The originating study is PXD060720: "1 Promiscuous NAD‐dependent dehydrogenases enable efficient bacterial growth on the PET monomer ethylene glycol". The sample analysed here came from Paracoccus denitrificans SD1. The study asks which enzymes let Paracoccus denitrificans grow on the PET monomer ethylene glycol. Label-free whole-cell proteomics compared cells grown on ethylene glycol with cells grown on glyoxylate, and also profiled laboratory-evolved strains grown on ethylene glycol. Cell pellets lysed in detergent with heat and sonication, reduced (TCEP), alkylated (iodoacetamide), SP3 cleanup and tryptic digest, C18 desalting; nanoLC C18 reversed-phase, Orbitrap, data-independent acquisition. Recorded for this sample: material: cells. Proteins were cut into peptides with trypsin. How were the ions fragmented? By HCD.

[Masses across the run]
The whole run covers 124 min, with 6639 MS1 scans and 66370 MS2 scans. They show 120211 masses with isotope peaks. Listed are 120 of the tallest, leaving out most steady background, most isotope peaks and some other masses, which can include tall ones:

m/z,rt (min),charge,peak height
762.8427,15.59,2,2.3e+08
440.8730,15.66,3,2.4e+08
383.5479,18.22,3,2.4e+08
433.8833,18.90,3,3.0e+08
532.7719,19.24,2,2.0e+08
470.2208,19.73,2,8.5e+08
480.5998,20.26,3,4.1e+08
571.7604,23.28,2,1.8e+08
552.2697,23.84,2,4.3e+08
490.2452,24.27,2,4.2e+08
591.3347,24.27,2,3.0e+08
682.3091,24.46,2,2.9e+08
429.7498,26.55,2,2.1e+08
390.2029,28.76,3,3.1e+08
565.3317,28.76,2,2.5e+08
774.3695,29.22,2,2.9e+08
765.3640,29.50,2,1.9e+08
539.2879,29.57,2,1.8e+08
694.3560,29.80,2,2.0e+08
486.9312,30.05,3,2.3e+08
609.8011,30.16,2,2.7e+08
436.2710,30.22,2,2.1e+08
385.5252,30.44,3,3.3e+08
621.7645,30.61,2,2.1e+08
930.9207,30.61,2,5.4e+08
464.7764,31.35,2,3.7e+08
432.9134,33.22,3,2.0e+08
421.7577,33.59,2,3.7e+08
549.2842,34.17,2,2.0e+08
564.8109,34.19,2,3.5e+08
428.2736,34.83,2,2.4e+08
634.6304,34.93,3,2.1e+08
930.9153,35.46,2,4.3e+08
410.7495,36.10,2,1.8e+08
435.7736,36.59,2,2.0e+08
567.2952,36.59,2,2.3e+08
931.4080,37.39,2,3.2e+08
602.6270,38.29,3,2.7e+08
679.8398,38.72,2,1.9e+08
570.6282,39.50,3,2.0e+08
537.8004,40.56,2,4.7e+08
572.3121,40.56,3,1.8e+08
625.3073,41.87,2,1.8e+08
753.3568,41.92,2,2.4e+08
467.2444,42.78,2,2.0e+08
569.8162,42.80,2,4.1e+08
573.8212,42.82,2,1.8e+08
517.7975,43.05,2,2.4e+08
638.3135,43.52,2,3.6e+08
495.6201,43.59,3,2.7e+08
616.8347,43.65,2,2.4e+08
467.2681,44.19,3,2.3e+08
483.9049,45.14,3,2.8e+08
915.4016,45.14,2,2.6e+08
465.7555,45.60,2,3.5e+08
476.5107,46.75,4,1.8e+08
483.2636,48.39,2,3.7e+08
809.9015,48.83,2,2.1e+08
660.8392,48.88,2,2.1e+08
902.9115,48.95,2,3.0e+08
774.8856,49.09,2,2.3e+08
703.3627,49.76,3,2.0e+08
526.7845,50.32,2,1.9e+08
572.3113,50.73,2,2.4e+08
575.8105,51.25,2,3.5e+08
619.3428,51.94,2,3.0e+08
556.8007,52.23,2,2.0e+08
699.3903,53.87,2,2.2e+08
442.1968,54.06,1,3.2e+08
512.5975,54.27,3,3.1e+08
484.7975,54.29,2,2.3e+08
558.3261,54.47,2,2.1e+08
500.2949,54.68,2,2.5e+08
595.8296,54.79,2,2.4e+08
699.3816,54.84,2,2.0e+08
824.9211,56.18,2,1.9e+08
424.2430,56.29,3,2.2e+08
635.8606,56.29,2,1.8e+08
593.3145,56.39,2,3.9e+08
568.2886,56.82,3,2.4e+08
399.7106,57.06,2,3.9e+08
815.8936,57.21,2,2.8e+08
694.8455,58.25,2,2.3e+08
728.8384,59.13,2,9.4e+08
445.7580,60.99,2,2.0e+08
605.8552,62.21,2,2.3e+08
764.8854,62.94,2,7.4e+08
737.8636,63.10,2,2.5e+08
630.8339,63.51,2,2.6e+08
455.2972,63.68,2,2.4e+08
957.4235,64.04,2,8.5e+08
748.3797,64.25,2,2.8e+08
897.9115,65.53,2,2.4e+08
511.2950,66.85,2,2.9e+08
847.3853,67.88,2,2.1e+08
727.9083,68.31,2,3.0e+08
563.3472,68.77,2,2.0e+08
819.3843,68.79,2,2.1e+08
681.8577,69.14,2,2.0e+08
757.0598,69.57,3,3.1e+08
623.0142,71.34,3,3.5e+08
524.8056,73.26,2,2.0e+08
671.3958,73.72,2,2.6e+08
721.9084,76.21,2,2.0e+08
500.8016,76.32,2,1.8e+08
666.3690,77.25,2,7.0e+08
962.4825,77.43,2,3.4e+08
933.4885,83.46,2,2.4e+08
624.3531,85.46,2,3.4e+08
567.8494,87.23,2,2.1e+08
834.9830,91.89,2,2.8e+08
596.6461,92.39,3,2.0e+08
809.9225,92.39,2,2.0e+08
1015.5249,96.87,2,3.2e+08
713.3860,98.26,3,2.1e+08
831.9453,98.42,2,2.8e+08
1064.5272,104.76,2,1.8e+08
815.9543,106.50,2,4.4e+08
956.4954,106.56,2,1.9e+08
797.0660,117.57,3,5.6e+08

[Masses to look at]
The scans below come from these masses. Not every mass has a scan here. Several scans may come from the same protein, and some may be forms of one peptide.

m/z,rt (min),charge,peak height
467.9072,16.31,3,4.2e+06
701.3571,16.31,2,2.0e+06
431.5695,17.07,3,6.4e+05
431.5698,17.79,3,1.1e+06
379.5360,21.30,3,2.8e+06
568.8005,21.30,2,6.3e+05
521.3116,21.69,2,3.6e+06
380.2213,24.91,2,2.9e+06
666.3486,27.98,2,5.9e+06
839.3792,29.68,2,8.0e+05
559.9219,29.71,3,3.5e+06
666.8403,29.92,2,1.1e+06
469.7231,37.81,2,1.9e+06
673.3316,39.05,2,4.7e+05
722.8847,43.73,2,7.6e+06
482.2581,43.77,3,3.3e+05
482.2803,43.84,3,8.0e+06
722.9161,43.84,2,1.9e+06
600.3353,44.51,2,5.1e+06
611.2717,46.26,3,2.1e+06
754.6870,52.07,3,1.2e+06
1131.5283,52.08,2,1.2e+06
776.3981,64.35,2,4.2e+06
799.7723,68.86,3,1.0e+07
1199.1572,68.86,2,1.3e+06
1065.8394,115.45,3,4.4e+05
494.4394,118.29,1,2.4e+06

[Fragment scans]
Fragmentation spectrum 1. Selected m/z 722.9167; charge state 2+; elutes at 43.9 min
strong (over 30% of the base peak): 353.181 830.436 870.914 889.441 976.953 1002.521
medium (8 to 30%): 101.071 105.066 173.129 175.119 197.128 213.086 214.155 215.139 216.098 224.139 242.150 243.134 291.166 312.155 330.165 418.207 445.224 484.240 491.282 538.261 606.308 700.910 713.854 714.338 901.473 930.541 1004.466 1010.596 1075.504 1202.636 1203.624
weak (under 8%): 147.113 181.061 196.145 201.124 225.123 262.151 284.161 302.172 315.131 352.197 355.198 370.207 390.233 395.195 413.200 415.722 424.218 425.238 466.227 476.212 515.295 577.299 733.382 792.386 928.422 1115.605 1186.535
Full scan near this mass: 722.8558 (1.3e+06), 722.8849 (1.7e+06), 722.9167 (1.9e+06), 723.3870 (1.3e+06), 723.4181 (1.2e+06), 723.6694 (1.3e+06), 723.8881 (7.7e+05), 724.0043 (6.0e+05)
Fragment assignments:
ion	m/z
y1	175.119
y8	930.541
b10	1010.596
y3-NH3	418.207
a2	173.129
b5	515.295
b2	201.124
Peptide: VTGTRPVVSLPYR
Conf.: 90%
Source protein: Lipopolysaccharide biosynthesis (Pden_0846, A1B0B4)
Probably co-isolated: IESITAPGVSVESR, 2+, precursor 722.88. Ions: b2 243.134, y2 262.151, b3 330.165, y7 733.382, y8 830.436, y9 901.473, y10 1002.521, y11 1115.605, y12 1202.636

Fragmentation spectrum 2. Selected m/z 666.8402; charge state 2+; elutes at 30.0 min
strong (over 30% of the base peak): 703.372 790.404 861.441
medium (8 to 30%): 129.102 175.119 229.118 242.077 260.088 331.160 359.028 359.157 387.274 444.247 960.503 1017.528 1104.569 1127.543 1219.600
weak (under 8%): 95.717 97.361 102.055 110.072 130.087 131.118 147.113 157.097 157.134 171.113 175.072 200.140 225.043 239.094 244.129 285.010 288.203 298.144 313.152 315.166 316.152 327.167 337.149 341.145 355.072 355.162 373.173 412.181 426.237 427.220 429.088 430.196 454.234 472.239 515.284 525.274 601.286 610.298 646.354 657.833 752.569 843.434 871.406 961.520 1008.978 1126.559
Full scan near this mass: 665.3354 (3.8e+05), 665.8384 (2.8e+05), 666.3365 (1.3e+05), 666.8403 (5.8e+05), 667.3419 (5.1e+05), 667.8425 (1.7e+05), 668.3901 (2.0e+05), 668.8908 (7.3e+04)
Fragment assignments:
ion	m/z
y9	861.441
y8	790.404
y7	703.372
internal N[+0.9840]SGV	359.157
y11	1017.528
a5	444.247
internal N[+0.9840]SG	260.088
internal GV-CO	129.102
y10	960.503
y1	175.119
b2	229.118
y12	1104.569
y13	1219.600
internal N[+0.9840]SG-H2O	242.077
y3	387.274
b3	316.152
b4-H2O	355.162
y6	646.354
b4	373.173
b5	472.239
internal GV	157.097
internal SGV	244.129
precursor-H2O^2+	657.833
y2	288.203
y9-H2O	843.434
internal SGVA	315.166
y13-H2O^2+	601.286
y13^2+	610.298
internal VA	171.113
b5-H2O	454.234
b6-H2O	525.274
b3-H2O	298.144
Peptide: LN[+0.9840]SGVASGGSDVIR
Conf.: 99%
Source protein: Lipopolysaccharide biosynthesis (Pden_0846, A1B0B4)

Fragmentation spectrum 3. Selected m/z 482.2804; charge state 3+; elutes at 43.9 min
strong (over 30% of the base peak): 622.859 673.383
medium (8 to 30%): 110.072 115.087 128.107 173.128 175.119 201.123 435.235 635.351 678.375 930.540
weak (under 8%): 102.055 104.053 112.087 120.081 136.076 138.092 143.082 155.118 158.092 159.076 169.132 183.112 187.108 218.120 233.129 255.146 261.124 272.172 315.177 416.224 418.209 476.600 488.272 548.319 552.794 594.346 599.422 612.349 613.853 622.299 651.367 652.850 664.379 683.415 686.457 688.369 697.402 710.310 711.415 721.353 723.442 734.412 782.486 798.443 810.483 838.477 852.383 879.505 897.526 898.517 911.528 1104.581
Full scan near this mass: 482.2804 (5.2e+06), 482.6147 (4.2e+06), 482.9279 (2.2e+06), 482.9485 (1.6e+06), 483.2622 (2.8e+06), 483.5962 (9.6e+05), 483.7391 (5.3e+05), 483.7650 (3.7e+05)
Same neutral mass as scan 1, at another charge and at about the same time. Recurring here: scan 1's b2, y1 and y8.
Fragment assignments:
ion	m/z
y12^2+	673.383
y11^2+	622.859
a2	173.128
y3	435.235
b2	201.123
y1	175.119
y8	930.540
y5	635.351
y3-NH3	418.209
y12-H2O^2+	664.379
b7	711.415
internal GTR	315.177
internal VS	187.108
y3^2+	218.120
y6	734.412
b8	810.483
internal TGTR	416.224
y4	548.319
Imm-Y	136.076
precursor-NH3^3+	476.600
b9-H2O	879.505
y10^2+	594.346
a8	782.486
Imm-R-NH3	112.087
a7	683.415
y11-H2O^2+	613.853
internal TG	159.076
b2-H2O	183.112
internal PY-CO	233.129
y1-NH3	158.092
internal PY	261.124
b6	612.349
Peptide: VTGTRPVVSLPYR
Conf.: 99%
Source protein: Lipopolysaccharide biosynthesis (Pden_0846, A1B0B4)

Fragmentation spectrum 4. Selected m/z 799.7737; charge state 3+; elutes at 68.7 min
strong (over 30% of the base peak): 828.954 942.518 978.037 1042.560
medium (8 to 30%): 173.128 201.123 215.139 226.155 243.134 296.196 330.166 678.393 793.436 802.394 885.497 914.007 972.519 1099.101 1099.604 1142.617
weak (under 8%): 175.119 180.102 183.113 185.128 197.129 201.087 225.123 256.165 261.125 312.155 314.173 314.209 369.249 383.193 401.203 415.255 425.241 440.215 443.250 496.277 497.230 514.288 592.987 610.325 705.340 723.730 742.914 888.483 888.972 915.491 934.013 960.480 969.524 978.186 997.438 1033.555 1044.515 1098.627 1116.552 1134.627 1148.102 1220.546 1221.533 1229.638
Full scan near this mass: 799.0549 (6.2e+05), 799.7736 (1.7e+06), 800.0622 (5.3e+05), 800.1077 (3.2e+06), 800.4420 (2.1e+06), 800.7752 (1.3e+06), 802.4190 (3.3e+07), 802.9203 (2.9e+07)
Fragment assignments:
ion	m/z
y18^2+	942.518
y19^2+	978.037
y15^2+	828.954
y17^2+	914.007
y21^2+ isotope	1099.604
b2	201.123
b3-H2O	296.196
y14^2+	793.436
internal LE	243.134
y22^2+	1142.617
y21^2+	1099.101
a2	173.128
y16^2+	885.497
internal LE-CO	215.139
y12^2+	678.393
internal SLE	330.166
internal SLEA	401.203
b4	443.250
y10	1098.627
y20-H2O^2+	1033.555
internal LEA	314.173
y13^2+	742.914
y1	175.119
a4	415.255
b3	314.209
internal LA	185.128
b2-H2O	183.113
internal EA	201.087
b5	514.288
b5-H2O	496.277
y19-NH3^2+	969.524
internal SLE-H2O	312.155
internal LE-H2O	225.123
b7-H2O	610.325
y18-NH3^2+	934.013
b4-H2O	425.241
Peptide: LSLEAGGLATETRPSASLVQQIR
Conf.: 99%
Source protein: Lipopolysaccharide biosynthesis (Pden_0846, A1B0B4)

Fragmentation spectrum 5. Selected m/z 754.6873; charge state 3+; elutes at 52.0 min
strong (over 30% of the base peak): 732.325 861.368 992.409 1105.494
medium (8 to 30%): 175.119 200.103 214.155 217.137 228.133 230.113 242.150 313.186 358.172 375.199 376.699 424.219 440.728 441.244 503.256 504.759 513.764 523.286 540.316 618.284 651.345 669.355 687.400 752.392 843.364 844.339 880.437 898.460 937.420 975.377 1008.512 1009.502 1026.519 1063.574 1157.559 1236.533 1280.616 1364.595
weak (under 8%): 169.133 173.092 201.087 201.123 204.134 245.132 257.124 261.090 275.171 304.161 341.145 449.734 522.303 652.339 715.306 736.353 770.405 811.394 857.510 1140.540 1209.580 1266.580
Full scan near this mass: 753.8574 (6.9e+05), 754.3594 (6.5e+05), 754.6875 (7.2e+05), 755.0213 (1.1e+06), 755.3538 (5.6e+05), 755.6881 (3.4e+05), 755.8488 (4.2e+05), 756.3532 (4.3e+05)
Fragment assignments:
ion	m/z
y8	992.409
y7	861.368
y9	1105.494
y6	732.325
y1	175.119
y10	1236.533
b9	1026.519
y4	503.256
b6	669.355
b2	242.150
internal TQ	230.113
y5	618.284
b4	441.244
b9-NH3	1009.502
b4-NH3	424.219
y3-NH3	358.172
b5	540.316
b5-NH3	523.286
a2	214.155
b3	313.186
y7-NH3	844.339
b8	898.460
internal QV	228.133
b7-H2O	752.392
b9-H2O	1008.512
b10	1157.559
internal ML-CO	217.137
internal AQ	200.103
y3	375.199
b6-H2O	651.345
y8-NH3	975.377
y11	1364.595
y7-H2O	843.364
b7	770.405
internal AE	201.087
internal AE-CO	173.092
internal QQ	257.124
internal ML	245.132
internal ME	261.090
y6-NH3	715.306
y2	304.161
b10-NH3	1140.540
b5-H2O	522.303
Peptide: QLAQVETQQMLMENDQAER
Conf.: 99%
Source protein: Lipopolysaccharide biosynthesis (Pden_0846, A1B0B4)

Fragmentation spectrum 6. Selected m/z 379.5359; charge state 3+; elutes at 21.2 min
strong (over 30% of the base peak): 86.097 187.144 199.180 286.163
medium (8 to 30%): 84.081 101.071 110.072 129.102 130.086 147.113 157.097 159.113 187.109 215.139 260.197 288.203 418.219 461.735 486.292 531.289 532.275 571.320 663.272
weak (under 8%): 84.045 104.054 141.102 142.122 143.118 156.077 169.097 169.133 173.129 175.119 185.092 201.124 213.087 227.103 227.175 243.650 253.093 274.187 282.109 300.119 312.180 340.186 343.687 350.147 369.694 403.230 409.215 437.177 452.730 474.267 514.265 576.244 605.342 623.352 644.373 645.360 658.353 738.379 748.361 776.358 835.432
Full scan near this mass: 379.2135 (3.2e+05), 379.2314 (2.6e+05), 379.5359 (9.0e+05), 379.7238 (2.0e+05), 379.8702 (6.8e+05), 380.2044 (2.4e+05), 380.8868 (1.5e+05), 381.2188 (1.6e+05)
Fragment assignments:
ion	m/z
a2	187.144
Imm-L/I	86.097
y7^2+	418.219
y1	147.113
y8^2+	461.735
y4	486.292
y2	260.197
y1-H2O	129.102
b2	215.139
Imm-H	110.072
y1-NH3	130.086
Imm-K-NH3	84.081
internal SP-CO	157.097
y5	623.352
internal SPDH	437.177
internal SP	185.092
y6	738.379
Imm-E-H2O	84.045
internal PE	227.103
internal PD	213.087
internal SPD-H2O	282.109
y5^2+	312.180
y7	835.432
internal LS	201.124
internal PDH	350.147
y7-H2O^2+	409.215
internal PDHPE	576.244
internal LS-CO	173.129
y5-H2O	605.342
internal SPD	300.119
internal PEI	340.186
internal DH	253.093
y6^2+	369.694
y4^2+	243.650
b7	748.361
y8-H2O^2+	452.730
Peptide: TLSPDHPEIK
Conf.: 99%
Source protein: Lipopolysaccharide biosynthesis (Pden_0846, A1B0B4)

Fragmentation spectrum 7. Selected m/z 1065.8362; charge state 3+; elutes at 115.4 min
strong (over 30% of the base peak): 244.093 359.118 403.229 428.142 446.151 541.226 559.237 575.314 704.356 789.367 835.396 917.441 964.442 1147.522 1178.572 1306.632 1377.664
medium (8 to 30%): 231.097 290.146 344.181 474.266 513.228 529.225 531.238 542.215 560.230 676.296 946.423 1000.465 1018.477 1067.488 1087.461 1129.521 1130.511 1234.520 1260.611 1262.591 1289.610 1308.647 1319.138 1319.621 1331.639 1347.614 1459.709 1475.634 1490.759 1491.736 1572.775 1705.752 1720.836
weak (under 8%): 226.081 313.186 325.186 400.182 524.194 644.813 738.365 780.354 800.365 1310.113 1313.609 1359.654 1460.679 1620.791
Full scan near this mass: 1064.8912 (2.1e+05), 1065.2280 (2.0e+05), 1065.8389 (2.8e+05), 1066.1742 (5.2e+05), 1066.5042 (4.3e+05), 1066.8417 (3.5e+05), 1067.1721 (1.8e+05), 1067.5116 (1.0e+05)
Fragment assignments:
ion	m/z
y10	1178.572
y7	835.396
y12	1377.664
y11	1306.632
y8	964.442
b5-H2O	541.226
b5	559.237
b4-H2O	428.142
b4	446.151
b2	244.093
y6	704.356
y5	575.314
y3	403.229
b3	359.118
internal PSSQE	529.225
y13	1490.759
y15	1720.836
a5	531.238
b12	1347.614
b11	1234.520
y2	290.146
y11-NH3	1289.610
y23^2+	1319.138
y4	474.266
internal TE	231.097
internal PSSQEF	676.296
b10	1087.461
b15	1705.752
y8-H2O	946.423
internal TEL	344.181
y11-H2O^2+	644.813
internal PSSQ	400.182
internal LAQ	313.186
y12-H2O	1359.654
b2-H2O	226.081
Peptide: NEDSLPSSQEFLQTELAQLTEMETALDR
Conf.: 99%
Source protein: Lipopolysaccharide biosynthesis (Pden_0846, A1B0B4)

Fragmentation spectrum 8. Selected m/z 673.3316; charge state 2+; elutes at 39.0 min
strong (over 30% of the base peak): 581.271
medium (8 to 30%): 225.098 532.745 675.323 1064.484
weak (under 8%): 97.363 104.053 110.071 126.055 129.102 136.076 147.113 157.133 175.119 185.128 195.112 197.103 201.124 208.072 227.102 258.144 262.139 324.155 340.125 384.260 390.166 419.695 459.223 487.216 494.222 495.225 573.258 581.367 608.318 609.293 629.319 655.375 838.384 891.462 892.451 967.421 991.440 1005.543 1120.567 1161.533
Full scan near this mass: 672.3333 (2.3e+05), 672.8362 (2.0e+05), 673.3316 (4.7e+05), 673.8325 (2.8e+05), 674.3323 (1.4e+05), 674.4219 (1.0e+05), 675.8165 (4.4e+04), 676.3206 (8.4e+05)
Fragment assignments:
ion	m/z
y10^2+	581.271
y9^2+	532.745
y9	1064.484
y6	675.323
internal PE	227.102
y8	967.421
internal PEY	390.166
y7	838.384
y10	1161.533
a2	157.133
internal PPEY	487.216
y1	175.119
Imm-Y	136.076
internal PPE	324.155
b2	185.128
y7^2+	419.695
internal PP	195.112
Imm-M	104.053
Peptide: ALPPEYPAMSNR
Conf.: 99%
Source protein: Lipopolysaccharide biosynthesis (Pden_0846, A1B0B4)

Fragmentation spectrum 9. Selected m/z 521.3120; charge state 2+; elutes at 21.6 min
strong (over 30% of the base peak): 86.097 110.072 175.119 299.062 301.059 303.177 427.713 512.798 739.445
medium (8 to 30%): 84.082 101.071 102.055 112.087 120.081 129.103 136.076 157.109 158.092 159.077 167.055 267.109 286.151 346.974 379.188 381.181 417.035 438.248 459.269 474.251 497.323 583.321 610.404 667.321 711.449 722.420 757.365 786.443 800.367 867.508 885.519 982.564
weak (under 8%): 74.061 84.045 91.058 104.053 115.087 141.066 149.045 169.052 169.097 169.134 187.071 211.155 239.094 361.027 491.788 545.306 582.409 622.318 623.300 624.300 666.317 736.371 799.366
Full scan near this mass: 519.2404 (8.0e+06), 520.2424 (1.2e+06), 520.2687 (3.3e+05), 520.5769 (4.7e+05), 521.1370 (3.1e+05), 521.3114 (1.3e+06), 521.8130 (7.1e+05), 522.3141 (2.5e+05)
Fragment assignments:
ion	m/z
y2	303.177
precursor-NH3^2+	512.798
b6	739.445
y1	175.119
Imm-L/I	86.097
Imm-R-NH3	112.087
y7	885.519
b5	610.404
a6	711.449
b7	867.508
y2-NH3	286.151
y1-NH3	158.092
y1-H2O	157.109
b4	497.323
b6-NH3	722.420
Imm-Q	101.071
y6	786.443
Imm-E	102.055
Imm-E-H2O	84.045
a5	582.409
y4	545.306
Peptide: RVQLIEQR
Conf.: 99%
Source protein: Lipopolysaccharide biosynthesis (Pden_0846, A1B0B4)

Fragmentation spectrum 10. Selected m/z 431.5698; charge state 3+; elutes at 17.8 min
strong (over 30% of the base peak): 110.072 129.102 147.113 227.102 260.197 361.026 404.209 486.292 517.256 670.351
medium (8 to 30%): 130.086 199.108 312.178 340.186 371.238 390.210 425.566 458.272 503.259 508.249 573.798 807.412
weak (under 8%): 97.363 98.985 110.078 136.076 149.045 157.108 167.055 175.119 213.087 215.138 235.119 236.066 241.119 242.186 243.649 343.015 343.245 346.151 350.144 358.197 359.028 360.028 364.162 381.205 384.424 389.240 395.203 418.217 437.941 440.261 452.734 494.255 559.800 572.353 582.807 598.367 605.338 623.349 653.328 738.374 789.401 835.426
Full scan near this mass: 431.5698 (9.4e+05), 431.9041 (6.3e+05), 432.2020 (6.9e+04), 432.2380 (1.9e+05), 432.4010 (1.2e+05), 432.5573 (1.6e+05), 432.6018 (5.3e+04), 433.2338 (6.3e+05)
Against scan 6, the neutral mass is about 156.10 Da heavier. Shared peaks include scan 6's y2, y4, y4^2+, y5, y5^2+, y6, y7 and y7^2+. Shifted by that mass: scan 6's b2 to 371.238 (b3 here).
Fragment assignments:
ion	m/z
Imm-H	110.072
b6	670.351
b9^2+	517.256
y1-H2O	129.102
y4	486.292
b7^2+	404.209
y2	260.197
y1	147.113
internal PE	227.102
y1-NH3	130.086
b4	458.272
b7	807.412
precursor-H2O^3+	425.566
y5^2+	312.178
b3	371.238
internal PEI	340.186
b9-H2O^2+	508.249
internal PE-CO	199.108
b10^2+	573.798
y10-H2O^2+	559.800
y4^2+	243.649
b7-H2O^2+	395.203
b8^2+	452.734
b4-H2O	440.261
internal PD	213.087
y7	835.426
y5	623.349
b7-H2O	789.401
y7^2+	418.217
y2-H2O	242.186
internal HP	235.119
y3	389.240
b6-NH3	653.328
internal HPE-H2O	346.151
a3	343.245
internal HPE	364.162
y5-H2O	605.338
y6	738.374
internal TL	215.138
internal PDH	350.144
Peptide: RTLSPDHPEIK
Conf.: 99%
Source protein: Lipopolysaccharide biosynthesis (Pden_0846, A1B0B4)

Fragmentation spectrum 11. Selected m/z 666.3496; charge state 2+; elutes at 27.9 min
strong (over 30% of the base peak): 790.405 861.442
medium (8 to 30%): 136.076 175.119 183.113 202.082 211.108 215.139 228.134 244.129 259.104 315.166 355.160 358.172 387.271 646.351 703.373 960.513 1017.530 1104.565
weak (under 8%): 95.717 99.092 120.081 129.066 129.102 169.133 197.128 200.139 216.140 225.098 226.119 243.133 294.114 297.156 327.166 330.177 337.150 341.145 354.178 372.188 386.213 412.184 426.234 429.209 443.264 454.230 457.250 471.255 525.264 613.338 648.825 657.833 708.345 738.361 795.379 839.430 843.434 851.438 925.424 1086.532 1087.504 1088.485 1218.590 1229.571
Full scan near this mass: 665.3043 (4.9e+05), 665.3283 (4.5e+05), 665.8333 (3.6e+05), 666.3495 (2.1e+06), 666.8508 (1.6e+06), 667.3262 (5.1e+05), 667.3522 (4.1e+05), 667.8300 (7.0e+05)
Against scan 2, this peptide measures about 0.98 Da lighter. The peaks in common include that scan's y3, y6, y7, y8, y9, y10, y11 and y12. Moved by the same mass: scan 2's b2 to 228.134, b3 to 315.166, b4 to 372.188, b5 to 471.255.
Fragment assignments:
ion	m/z
y9	861.442
y8	790.405
y12	1104.565
y7	703.373
b2	228.134
y11	1017.530
y10	960.513
b4-NH3	355.160
internal SGV	244.129
y1	175.119
b3	315.166
internal NSGV	358.172
b2-NH3	211.108
internal NS	202.082
y3	387.271
internal NSG	259.104
y6	646.351
b4	372.188
b4-H2O	354.178
a5	443.264
a2	200.139
b3-H2O	297.156
b5-NH3	454.230
precursor-NH3^2+	657.833
b5	471.255
y9-H2O	843.434
internal SGV-H2O	226.119
b6-NH3	525.264
Peptide: LNSGVASGGSDVIR
Conf.: 99%
Source protein: Lipopolysaccharide biosynthesis (Pden_0846, A1B0B4)

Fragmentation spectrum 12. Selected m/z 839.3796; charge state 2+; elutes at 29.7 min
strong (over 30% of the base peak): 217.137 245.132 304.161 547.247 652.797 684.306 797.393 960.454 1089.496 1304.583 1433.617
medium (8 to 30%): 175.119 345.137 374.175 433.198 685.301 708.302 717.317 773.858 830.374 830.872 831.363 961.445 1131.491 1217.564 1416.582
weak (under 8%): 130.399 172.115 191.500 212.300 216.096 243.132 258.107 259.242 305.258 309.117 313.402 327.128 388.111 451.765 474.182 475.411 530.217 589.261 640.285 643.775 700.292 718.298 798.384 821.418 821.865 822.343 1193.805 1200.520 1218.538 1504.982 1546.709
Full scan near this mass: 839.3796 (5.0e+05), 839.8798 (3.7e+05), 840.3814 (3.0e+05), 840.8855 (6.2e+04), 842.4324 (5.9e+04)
Fragment assignments:
ion	m/z
a2	217.137
y5	684.306
b2	245.132
y7	960.454
y8	1089.496
y10	1304.583
y4	547.247
y6	797.393
y10^2+	652.797
y11	1433.617
y2	304.161
b3	374.175
y1	175.119
y11^2+	717.317
y12^2+	773.858
precursor-NH3^2+	830.872
y9	1217.564
precursor-H2O^2+	830.374
internal ESQ	345.137
internal LE	243.132
internal ESQ-H2O	327.128
internal SQ	216.096
y9-NH3	1200.520
y4-NH3	530.217
b5	589.261
b6-H2O	700.292
y12	1546.709
internal ESQE	474.182
internal QE	258.107
Peptide: MLESQEYLHNEER
Conf.: 99%
Source protein: Lipopolysaccharide biosynthesis (Pden_0846, A1B0B4)

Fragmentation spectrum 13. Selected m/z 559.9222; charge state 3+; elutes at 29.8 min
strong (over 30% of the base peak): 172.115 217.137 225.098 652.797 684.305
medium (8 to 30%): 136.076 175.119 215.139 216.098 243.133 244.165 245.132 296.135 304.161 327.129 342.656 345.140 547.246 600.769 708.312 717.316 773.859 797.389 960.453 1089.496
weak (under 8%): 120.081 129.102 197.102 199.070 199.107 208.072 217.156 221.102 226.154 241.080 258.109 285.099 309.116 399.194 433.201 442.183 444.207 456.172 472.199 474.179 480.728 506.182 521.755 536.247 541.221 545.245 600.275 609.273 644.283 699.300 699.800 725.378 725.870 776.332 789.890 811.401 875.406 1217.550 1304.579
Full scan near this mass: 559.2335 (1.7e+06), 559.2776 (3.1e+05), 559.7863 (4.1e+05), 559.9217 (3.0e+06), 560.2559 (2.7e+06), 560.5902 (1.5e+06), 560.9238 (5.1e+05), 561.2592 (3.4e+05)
Same neutral mass as scan 12, in a different charge state and at about the same time. The peaks in common include scan 12's y6, y7, y8, y9, y10, y10^2+, y11^2+ and y12^2+.
Fragment assignments:
ion	m/z
a2	217.137
y5	684.305
y10^2+	652.797
y6	797.389
y11^2+	717.316
y7	960.453
y4	547.246
b2	245.132
y11-H2O^2+	708.312
y2	304.161
y8	1089.496
y12^2+	773.859
y1	175.119
y9-NH3^2+	600.769
internal ESQ	345.140
internal LE	243.133
internal SQ	216.098
y5^2+	342.656
internal LE-CO	215.139
internal ESQ-H2O	327.129
Imm-Y	136.076
y9-H2O^2+	600.275
y7^2+	480.728
internal QE	258.109
y9^2+	609.273
y3	433.201
y8-H2O^2+	536.247
y6^2+	399.194
y10-NH3^2+	644.283
y10	1304.579
y8^2+	545.245
internal ESQE	474.179
y9	1217.550
Peptide: MLESQEYLHNEER
Conf.: 99%
Source protein: Lipopolysaccharide biosynthesis (Pden_0846, A1B0B4)

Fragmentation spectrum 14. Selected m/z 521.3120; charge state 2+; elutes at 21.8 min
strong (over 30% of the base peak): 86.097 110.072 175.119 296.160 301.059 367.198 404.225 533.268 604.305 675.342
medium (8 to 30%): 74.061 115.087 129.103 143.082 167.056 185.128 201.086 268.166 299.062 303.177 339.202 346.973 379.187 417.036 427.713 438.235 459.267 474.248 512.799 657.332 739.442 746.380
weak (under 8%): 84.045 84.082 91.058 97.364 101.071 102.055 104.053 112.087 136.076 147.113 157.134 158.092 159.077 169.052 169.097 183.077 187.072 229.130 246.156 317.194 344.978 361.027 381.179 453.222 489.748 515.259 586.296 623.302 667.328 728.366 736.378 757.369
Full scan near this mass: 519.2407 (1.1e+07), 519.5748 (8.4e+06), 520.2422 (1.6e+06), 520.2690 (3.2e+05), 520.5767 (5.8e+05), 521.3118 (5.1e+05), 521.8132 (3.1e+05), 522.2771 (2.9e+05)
Fragment assignments:
ion	m/z
Imm-L/I	86.097
y1	175.119
y2	303.177
precursor-NH3^2+	512.799
b6	739.442
Imm-R-NH3	112.087
Imm-E	102.055
Imm-Q	101.071
Imm-E-H2O	84.045
y1-NH3	158.092
Peptide: RVQLIEQR
Conf.: 40%
Source protein: Lipopolysaccharide biosynthesis (Pden_0846, A1B0B4), if the peptide is right

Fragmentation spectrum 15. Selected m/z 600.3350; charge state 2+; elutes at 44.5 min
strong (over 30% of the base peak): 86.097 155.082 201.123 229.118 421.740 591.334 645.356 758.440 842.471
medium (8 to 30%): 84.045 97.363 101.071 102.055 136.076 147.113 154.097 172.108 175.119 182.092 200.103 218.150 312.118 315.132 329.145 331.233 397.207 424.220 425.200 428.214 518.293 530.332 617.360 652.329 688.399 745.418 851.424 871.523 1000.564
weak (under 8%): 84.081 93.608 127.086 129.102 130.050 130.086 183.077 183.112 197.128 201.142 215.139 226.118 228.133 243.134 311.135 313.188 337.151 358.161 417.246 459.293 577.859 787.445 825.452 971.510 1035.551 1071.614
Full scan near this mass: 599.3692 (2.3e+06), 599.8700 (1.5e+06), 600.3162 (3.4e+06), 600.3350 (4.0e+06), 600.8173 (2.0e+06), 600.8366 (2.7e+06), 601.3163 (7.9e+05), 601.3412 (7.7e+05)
Fragment assignments:
ion	m/z
y2-NH3	201.123
Imm-L/I	86.097
y7	758.440
y6	645.356
precursor-H2O^2+	591.334
b2	200.103
Imm-E	102.055
a2	172.108
y5	530.332
b3-NH3	312.118
y9	1000.564
y8	871.523
a1	101.071
b2-H2O	182.092
y2	218.150
b3	329.145
b4-NH3	425.200
y1	147.113
Imm-E-H2O	84.045
y3	331.233
internal DAQ	315.132
b4-H2O	424.220
b8-H2O	851.424
b6-H2O	652.329
internal IDAQ	428.214
b2-NH3	183.077
y1-H2O	129.102
y1-NH3	130.086
Imm-K-NH3	84.081
b3-H2O	311.135
internal EL	243.134
internal EL-CO	215.139
b10-H2O	1035.551
y4	459.293
internal AQL	313.188
Peptide: QAELIDAQLAK
Conf.: 99%
Source protein: Lipopolysaccharide biosynthesis (Pden_0846, A1B0B4)
Probably co-isolated: DLEPGAVTLER, 2+, precursor 600.32. Ions: y1 175.119, b2 229.118, b3 358.161, y3 417.246, y4 518.293, y5 617.360, y6 688.399, y7 745.418, y8 842.471, y9 971.510

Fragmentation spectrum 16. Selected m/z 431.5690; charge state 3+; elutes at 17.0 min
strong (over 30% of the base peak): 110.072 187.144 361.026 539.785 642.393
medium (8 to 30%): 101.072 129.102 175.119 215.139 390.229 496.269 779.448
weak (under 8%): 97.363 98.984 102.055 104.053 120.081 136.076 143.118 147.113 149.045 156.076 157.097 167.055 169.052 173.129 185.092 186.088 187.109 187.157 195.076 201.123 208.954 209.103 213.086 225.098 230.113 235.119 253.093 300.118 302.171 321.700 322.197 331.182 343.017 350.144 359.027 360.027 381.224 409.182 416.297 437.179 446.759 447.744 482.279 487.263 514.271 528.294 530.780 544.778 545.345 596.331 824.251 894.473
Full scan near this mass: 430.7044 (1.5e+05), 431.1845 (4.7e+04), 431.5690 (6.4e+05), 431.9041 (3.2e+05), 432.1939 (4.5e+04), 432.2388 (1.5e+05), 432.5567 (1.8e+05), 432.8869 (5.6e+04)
Compared with scan 6, this peptide measures about 156.10 Da heavier. The peaks in common include that scan's b2. Moved by the same mass, divided by the ion's charge: that scan's y2 to 416.297 (y3 here), y4 to 642.393 (y5 here), y4^2+ to 321.700 (y5^2+ here), y5 to 779.448 (y6 here), y5^2+ to 390.229 (y6^2+ here).
Fragment assignments:
ion	m/z
a2	187.144
y9^2+	539.785
y5	642.393
Imm-H	110.072
y8^2+	496.269
y6^2+	390.229
b2	215.139
y1	175.119
y6	779.448
internal SPDH	437.179
y7^2+	447.744
y9-H2O^2+	530.780
y5^2+	321.700
y8-H2O^2+	487.263
internal DH	253.093
internal SP-CO	157.097
y3	416.297
internal LS	201.123
y8^3+	331.182
y7	894.473
internal SPD	300.118
internal HP	235.119
y6-H2O^2+	381.224
internal PDH	350.144
b3	302.171
Imm-E	102.055
y10^2+	596.331
internal SP	185.092
internal LS-CO	173.129
internal DH-CO	225.098
y4	545.345
internal PD	213.086
Peptide: TLSPDHPEIKR
Conf.: 99%
Source protein: Lipopolysaccharide biosynthesis (Pden_0846, A1B0B4)

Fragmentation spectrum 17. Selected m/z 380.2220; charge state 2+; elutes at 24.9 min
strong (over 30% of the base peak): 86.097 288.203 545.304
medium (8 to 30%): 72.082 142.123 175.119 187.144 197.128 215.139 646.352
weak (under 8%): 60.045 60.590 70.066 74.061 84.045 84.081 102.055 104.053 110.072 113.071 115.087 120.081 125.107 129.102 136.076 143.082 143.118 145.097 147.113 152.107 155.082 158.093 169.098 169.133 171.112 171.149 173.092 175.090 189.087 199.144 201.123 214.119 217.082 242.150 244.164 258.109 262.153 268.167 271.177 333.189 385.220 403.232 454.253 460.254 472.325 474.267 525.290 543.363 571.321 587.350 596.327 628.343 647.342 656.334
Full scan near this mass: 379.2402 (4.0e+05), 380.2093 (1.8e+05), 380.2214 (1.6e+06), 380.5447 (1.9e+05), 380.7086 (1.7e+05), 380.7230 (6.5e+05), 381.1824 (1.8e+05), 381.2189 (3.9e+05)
Fragment assignments:
ion	m/z
Imm-L/I	86.097
y2	288.203
y5	545.304
a2	187.144
y6	646.352
b2	215.139
y1	175.119
b2-H2O	197.128
y4	474.267
internal TA-CO	145.097
Imm-T	74.061
internal AA	143.082
y3	403.232
internal TA	173.092
internal AA-CO	115.087
b3-H2O	268.167
internal TA-H2O	155.082
internal AAD	258.109
y2-NH3	271.177
y1-NH3	158.093
y6-H2O	628.343
y3-H2O	385.220
Peptide: LTAADLR
Conf.: 99%
Source protein: Lipopolysaccharide biosynthesis (Pden_0846, A1B0B4)

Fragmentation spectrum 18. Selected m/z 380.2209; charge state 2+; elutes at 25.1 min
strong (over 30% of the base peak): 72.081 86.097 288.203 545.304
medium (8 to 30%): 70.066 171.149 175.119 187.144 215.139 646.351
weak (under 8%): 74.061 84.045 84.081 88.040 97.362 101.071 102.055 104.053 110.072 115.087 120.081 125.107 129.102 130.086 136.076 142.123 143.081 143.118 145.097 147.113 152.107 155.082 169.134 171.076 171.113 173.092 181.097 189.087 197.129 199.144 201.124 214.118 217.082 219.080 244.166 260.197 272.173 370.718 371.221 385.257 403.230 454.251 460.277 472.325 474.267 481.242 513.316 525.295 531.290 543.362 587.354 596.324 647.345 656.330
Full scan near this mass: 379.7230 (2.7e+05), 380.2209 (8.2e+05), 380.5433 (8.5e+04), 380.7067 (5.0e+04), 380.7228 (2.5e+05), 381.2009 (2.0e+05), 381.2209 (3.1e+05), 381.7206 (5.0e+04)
The same precursor as scan 17 and at about the same time. Recurring here: scan 17's b2, y1, y2, y3, y4, y5 and y6.
Fragment assignments:
ion	m/z
Imm-L/I	86.097
y2	288.203
y5	545.304
a2	187.144
y6	646.351
y1	175.119
b2	215.139
b2-H2O	197.129
y4	474.267
internal AA	143.081
Imm-T	74.061
internal TA-CO	145.097
internal TA	173.092
y3	403.230
internal AA-CO	115.087
Imm-D	88.040
internal TA-H2O	155.082
Peptide: LTAADLR
Conf.: 99%
Source protein: Lipopolysaccharide biosynthesis (Pden_0846, A1B0B4)

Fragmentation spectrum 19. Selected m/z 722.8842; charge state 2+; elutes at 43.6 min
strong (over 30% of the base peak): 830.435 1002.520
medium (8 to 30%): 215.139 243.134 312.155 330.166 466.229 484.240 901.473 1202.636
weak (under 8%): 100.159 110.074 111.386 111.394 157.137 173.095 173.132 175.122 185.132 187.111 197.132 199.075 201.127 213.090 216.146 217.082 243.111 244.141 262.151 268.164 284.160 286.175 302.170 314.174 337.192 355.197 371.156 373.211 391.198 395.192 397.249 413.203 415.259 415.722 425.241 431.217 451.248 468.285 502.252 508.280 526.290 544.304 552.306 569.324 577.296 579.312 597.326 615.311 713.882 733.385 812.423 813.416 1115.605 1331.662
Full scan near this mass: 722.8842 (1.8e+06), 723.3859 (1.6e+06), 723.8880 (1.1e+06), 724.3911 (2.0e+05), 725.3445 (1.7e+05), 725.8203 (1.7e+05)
Fragment assignments:
ion	m/z
y8	830.435
y10	1002.520
y9	901.473
b2	243.134
b3-H2O	312.155
y12	1202.636
b3	330.166
a2	215.139
y8^2+	415.722
y5	577.296
y2	262.151
y11	1115.605
y7	733.385
a3	302.170
b4-H2O	425.241
b6-H2O	597.326
internal ITA-H2O	268.164
y8-NH3	813.416
internal ITA	286.175
internal ES	217.082
internal ESIT	431.217
b5-H2O	526.290
precursor-H2O^2+	713.882
y2-H2O	244.141
y8-H2O	812.423
y3	391.198
Peptide: IESITAPGVSVESR
Conf.: 99%
Source protein: Lipopolysaccharide biosynthesis (Pden_0846, A1B0B4)

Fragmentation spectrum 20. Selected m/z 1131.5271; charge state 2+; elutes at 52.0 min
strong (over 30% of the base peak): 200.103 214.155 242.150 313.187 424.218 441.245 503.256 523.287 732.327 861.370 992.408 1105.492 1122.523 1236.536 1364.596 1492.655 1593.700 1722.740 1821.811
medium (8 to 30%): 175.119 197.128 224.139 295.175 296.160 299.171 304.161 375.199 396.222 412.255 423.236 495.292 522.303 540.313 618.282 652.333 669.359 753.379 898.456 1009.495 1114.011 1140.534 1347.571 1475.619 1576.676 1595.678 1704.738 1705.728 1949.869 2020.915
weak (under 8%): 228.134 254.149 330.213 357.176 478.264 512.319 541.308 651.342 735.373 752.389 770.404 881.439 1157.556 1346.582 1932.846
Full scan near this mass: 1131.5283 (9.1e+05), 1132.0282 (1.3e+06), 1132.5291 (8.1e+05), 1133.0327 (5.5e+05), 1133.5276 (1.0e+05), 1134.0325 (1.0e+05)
Same neutral mass as scan 5, at another charge and at about the same time. Recurring here: that scan's y4, y5, y6, y7, y8, y9, y10 and y11.
Fragment assignments:
ion	m/z
y14	1722.740
y8	992.408
y13	1593.700
y9	1105.492
y10	1236.536
precursor-H2O^2+	1122.523
y7	861.370
y11	1364.596
b3	313.187
b4-NH3	424.218
y15	1821.811
b5-NH3	523.287
y4	503.256
y6	732.327
y12	1492.655
b2	242.150
b4	441.245
internal AQ	200.103
a2	214.155
y1	175.119
y14-NH3	1705.728
b4-H2O	423.236
b3-NH3	296.160
y17	2020.915
b5	540.313
y5	618.282
y16	1949.869
b6-NH3	652.333
y11-NH3	1347.571
y12-NH3	1475.619
y3	375.199
b6	669.359
b10-NH3	1140.534
y14-H2O	1704.738
y2	304.161
b9-NH3	1009.495
internal LAQV	412.255
b3-H2O	295.175
b7-NH3	753.379
internal AQV	299.171
b2-H2O	224.139
y13-NH3	1576.676
b5-H2O	522.303
b8	898.456
b6-H2O	651.342
b10	1157.556
internal QV	228.134
y11-H2O	1346.582
internal QVE	357.176
a5	512.319
b7	770.404
b8-NH3	881.439
y16-NH3	1932.846
b7-H2O	752.389
Peptide: QLAQVETQQMLMENDQAER
Conf.: 99%
Source protein: Lipopolysaccharide biosynthesis (Pden_0846, A1B0B4)

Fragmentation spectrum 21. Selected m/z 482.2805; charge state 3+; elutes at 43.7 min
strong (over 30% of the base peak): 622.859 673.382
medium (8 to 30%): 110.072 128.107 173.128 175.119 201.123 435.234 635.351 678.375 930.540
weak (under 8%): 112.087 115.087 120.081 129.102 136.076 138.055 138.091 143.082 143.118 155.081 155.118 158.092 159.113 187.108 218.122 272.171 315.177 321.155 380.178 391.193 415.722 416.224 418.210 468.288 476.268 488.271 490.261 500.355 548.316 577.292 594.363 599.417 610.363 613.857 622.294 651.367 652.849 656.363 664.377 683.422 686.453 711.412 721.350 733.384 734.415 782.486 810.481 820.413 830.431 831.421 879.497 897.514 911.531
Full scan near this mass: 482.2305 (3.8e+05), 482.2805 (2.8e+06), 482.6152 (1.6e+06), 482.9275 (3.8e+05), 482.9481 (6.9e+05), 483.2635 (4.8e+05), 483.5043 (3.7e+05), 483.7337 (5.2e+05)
The same precursor as scan 3 and at about the same time. Shared peaks include that scan's y3, y3^2+, y4, y5, y6, y8, y11^2+ and y12^2+.
Fragment assignments:
ion	m/z
y12^2+	673.382
y11^2+	622.859
a2	173.128
y3	435.234
y1	175.119
b2	201.123
y5	635.351
y8	930.540
y12-H2O^2+	664.377
y3-NH3	418.210
internal VS	187.108
y3^2+	218.122
y6	734.415
internal GTR	315.177
b8	810.481
internal TGTR	416.224
b7	711.412
b9	897.514
Imm-Y	136.076
y11-H2O^2+	613.857
y4	548.316
b9-H2O	879.497
Imm-R-NH3	112.087
y2-NH3	321.155
a8	782.486
y1-NH3	158.092
a7	683.422
internal VS-CO	159.113
Peptide: VTGTRPVVSLPYR
Conf.: 99%
Source protein: Lipopolysaccharide biosynthesis (Pden_0846, A1B0B4)

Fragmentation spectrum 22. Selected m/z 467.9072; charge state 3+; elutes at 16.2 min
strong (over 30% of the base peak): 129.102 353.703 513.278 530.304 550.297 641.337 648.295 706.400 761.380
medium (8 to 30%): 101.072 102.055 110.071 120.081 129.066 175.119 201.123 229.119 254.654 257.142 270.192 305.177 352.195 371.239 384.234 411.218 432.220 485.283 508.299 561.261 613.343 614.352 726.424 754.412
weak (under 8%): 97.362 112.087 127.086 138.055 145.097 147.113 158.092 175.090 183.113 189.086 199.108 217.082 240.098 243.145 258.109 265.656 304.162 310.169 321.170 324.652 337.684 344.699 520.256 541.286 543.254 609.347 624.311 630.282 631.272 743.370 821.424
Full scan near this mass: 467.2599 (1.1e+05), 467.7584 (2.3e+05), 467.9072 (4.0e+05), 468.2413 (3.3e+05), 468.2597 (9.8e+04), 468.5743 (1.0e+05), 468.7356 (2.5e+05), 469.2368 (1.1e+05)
Fragment assignments:
ion	m/z
y5	648.295
b5	641.337
b4	513.278
y6	761.380
y1	175.119
b3	384.234
y3	432.220
y4	561.261
Imm-Q	101.072
Imm-E	102.055
b2	270.192
b4^2+	257.142
a4	485.283
a5	613.343
y2	304.162
y4-H2O	543.254
y6-H2O	743.370
y5^2+	324.652
y1-NH3	158.092
y5-NH3	631.272
b2-NH3^2+	127.086
b5^2+	321.170
y5-H2O	630.282
Imm-R-NH3	112.087
b5-NH3	624.311
Peptide: RLNEQLSEQER
Conf.: 99%
Source protein: Lipopolysaccharide biosynthesis (Pden_0846, A1B0B4)

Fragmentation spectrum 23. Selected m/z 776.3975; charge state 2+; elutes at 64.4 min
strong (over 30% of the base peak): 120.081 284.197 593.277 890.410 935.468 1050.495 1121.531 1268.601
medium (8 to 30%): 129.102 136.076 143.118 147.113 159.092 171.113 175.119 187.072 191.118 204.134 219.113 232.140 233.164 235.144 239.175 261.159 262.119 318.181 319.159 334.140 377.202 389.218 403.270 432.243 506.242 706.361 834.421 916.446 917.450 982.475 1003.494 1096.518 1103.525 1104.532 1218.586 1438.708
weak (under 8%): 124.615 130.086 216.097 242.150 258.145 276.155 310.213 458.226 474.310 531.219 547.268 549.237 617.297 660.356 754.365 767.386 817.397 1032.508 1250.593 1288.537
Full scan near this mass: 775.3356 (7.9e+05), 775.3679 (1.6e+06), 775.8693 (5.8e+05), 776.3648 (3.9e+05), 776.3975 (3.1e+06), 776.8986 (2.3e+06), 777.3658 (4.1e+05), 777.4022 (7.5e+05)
Fragment assignments:
ion	m/z
y10	1121.531
Imm-F	120.081
y9	1050.495
b3	284.197
y11	1268.601
y8	935.468
y5	593.277
b2	171.113
y8-H2O	917.450
y6	706.361
internal LF-CO	233.164
internal GLF	318.181
y7	834.421
y3	377.202
internal LF	261.159
internal GLFA	389.218
y4	506.242
y10-H2O	1103.525
y1	147.113
internal FA	219.113
y13	1438.708
y1-H2O	129.102
internal FA-CO	191.118
a2	143.118
y7-NH3	817.397
y1-NH3	130.086
y2	276.155
internal QL	242.150
precursor-H2O^2+	767.386
y2-H2O	258.145
internal DTQL	458.226
y11-H2O	1250.593
Peptide: LGLFADTQLSETEK
Conf.: 99%
Source protein: Lipopolysaccharide biosynthesis (Pden_0846, A1B0B4)
Probably co-isolated: ADFNTIDDLDLDGK, 2+, precursor 776.36. Ions: b2 187.072, y2 204.134, y3 319.159, b3 334.140, y4 432.243, y5 547.268, y6 660.356, y8 890.410, y9 1003.494, y11 1218.586

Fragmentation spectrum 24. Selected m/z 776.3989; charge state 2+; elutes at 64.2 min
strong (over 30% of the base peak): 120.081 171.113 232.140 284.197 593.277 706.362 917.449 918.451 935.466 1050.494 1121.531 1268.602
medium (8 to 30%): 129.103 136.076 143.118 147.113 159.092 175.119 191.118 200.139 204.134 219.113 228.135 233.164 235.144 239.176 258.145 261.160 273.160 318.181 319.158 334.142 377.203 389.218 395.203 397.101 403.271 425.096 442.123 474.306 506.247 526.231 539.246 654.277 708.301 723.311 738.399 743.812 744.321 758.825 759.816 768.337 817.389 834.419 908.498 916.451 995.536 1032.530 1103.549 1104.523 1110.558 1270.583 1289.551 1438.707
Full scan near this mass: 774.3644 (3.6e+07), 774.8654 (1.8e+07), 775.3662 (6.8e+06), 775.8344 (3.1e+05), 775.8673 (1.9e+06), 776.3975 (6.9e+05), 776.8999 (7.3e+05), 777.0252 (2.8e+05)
Same precursor as scan 23 and at about the same time. Recurring here: scan 23's y5, y6, y7, y8, y9, y10, y11 and y13.
Fragment assignments:
ion	m/z
y10	1121.531
y9	1050.494
b3	284.197
Imm-F	120.081
y11	1268.602
y5	593.277
y8	935.466
b2	171.113
y8-H2O	917.449
y6	706.362
internal GLF	318.181
internal LF-CO	233.164
internal GLFA	389.218
y3	377.203
y7	834.419
y1-H2O	129.103
y4	506.247
y1	147.113
a2	143.118
internal FA-CO	191.118
y13	1438.707
internal FAD	334.142
internal FA	219.113
internal LF	261.160
y7-NH3	817.389
y2-H2O	258.145
Peptide: LGLFADTQLSETEK
Conf.: 99%
Source protein: Lipopolysaccharide biosynthesis (Pden_0846, A1B0B4)

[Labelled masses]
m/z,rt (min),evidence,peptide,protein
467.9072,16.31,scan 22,RLNEQLSEQER,Lipopolysaccharide biosynthesis (A1B0B4)
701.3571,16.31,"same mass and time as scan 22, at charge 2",RLNEQLSEQER,Lipopolysaccharide biosynthesis (A1B0B4)
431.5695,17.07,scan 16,TLSPDHPEIKR,Lipopolysaccharide biosynthesis (A1B0B4)
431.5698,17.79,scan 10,RTLSPDHPEIK,Lipopolysaccharide biosynthesis (A1B0B4)
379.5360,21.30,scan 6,TLSPDHPEIK,Lipopolysaccharide biosynthesis (A1B0B4)
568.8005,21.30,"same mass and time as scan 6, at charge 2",TLSPDHPEIK,Lipopolysaccharide biosynthesis (A1B0B4)
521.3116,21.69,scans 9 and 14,RVQLIEQR,Lipopolysaccharide biosynthesis (A1B0B4)
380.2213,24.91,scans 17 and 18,LTAADLR,Lipopolysaccharide biosynthesis (A1B0B4)
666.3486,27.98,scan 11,LNSGVASGGSDVIR,Lipopolysaccharide biosynthesis (A1B0B4)
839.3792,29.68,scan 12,MLESQEYLHNEER,Lipopolysaccharide biosynthesis (A1B0B4)
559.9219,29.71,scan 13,MLESQEYLHNEER,Lipopolysaccharide biosynthesis (A1B0B4)
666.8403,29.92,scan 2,LN[+0.9840]SGVASGGSDVIR,Lipopolysaccharide biosynthesis (A1B0B4)
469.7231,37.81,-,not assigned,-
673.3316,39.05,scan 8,ALPPEYPAMSNR,Lipopolysaccharide biosynthesis (A1B0B4)
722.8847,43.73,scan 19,IESITAPGVSVESR,Lipopolysaccharide biosynthesis (A1B0B4)
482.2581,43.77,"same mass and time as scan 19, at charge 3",IESITAPGVSVESR,Lipopolysaccharide biosynthesis (A1B0B4)
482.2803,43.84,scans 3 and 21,VTGTRPVVSLPYR,Lipopolysaccharide biosynthesis (A1B0B4)
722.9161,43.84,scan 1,VTGTRPVVSLPYR,Lipopolysaccharide biosynthesis (A1B0B4)
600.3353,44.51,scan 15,QAELIDAQLAK,Lipopolysaccharide biosynthesis (A1B0B4)
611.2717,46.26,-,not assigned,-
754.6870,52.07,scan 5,QLAQVETQQMLMENDQAER,Lipopolysaccharide biosynthesis (A1B0B4)
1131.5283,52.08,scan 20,QLAQVETQQMLMENDQAER,Lipopolysaccharide biosynthesis (A1B0B4)
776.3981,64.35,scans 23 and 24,LGLFADTQLSETEK,Lipopolysaccharide biosynthesis (A1B0B4)
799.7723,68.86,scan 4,LSLEAGGLATETRPSASLVQQIR,Lipopolysaccharide biosynthesis (A1B0B4)
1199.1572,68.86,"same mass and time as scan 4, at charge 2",LSLEAGGLATETRPSASLVQQIR,Lipopolysaccharide biosynthesis (A1B0B4)
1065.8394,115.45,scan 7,NEDSLPSSQEFLQTELAQLTEMETALDR,Lipopolysaccharide biosynthesis (A1B0B4)
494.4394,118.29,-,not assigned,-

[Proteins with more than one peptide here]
- Scans 1, 2, 3, 4, 5, 6, 7, 8, 9, 10, 11, 12, 13, 15, 16, 17, 18, 19, 20, 21, 22, 23 and 24: 16 peptides of Lipopolysaccharide biosynthesis (Pden_0846, A1B0B4). These scans cover residues 58-65, 79-92, 102-115, 156-179, 188-215, 225-247, 258-269, 277-290, 292-302, 351-369, 376-387 and 425-444 of its 488 residues. Scan 14 may belong here too.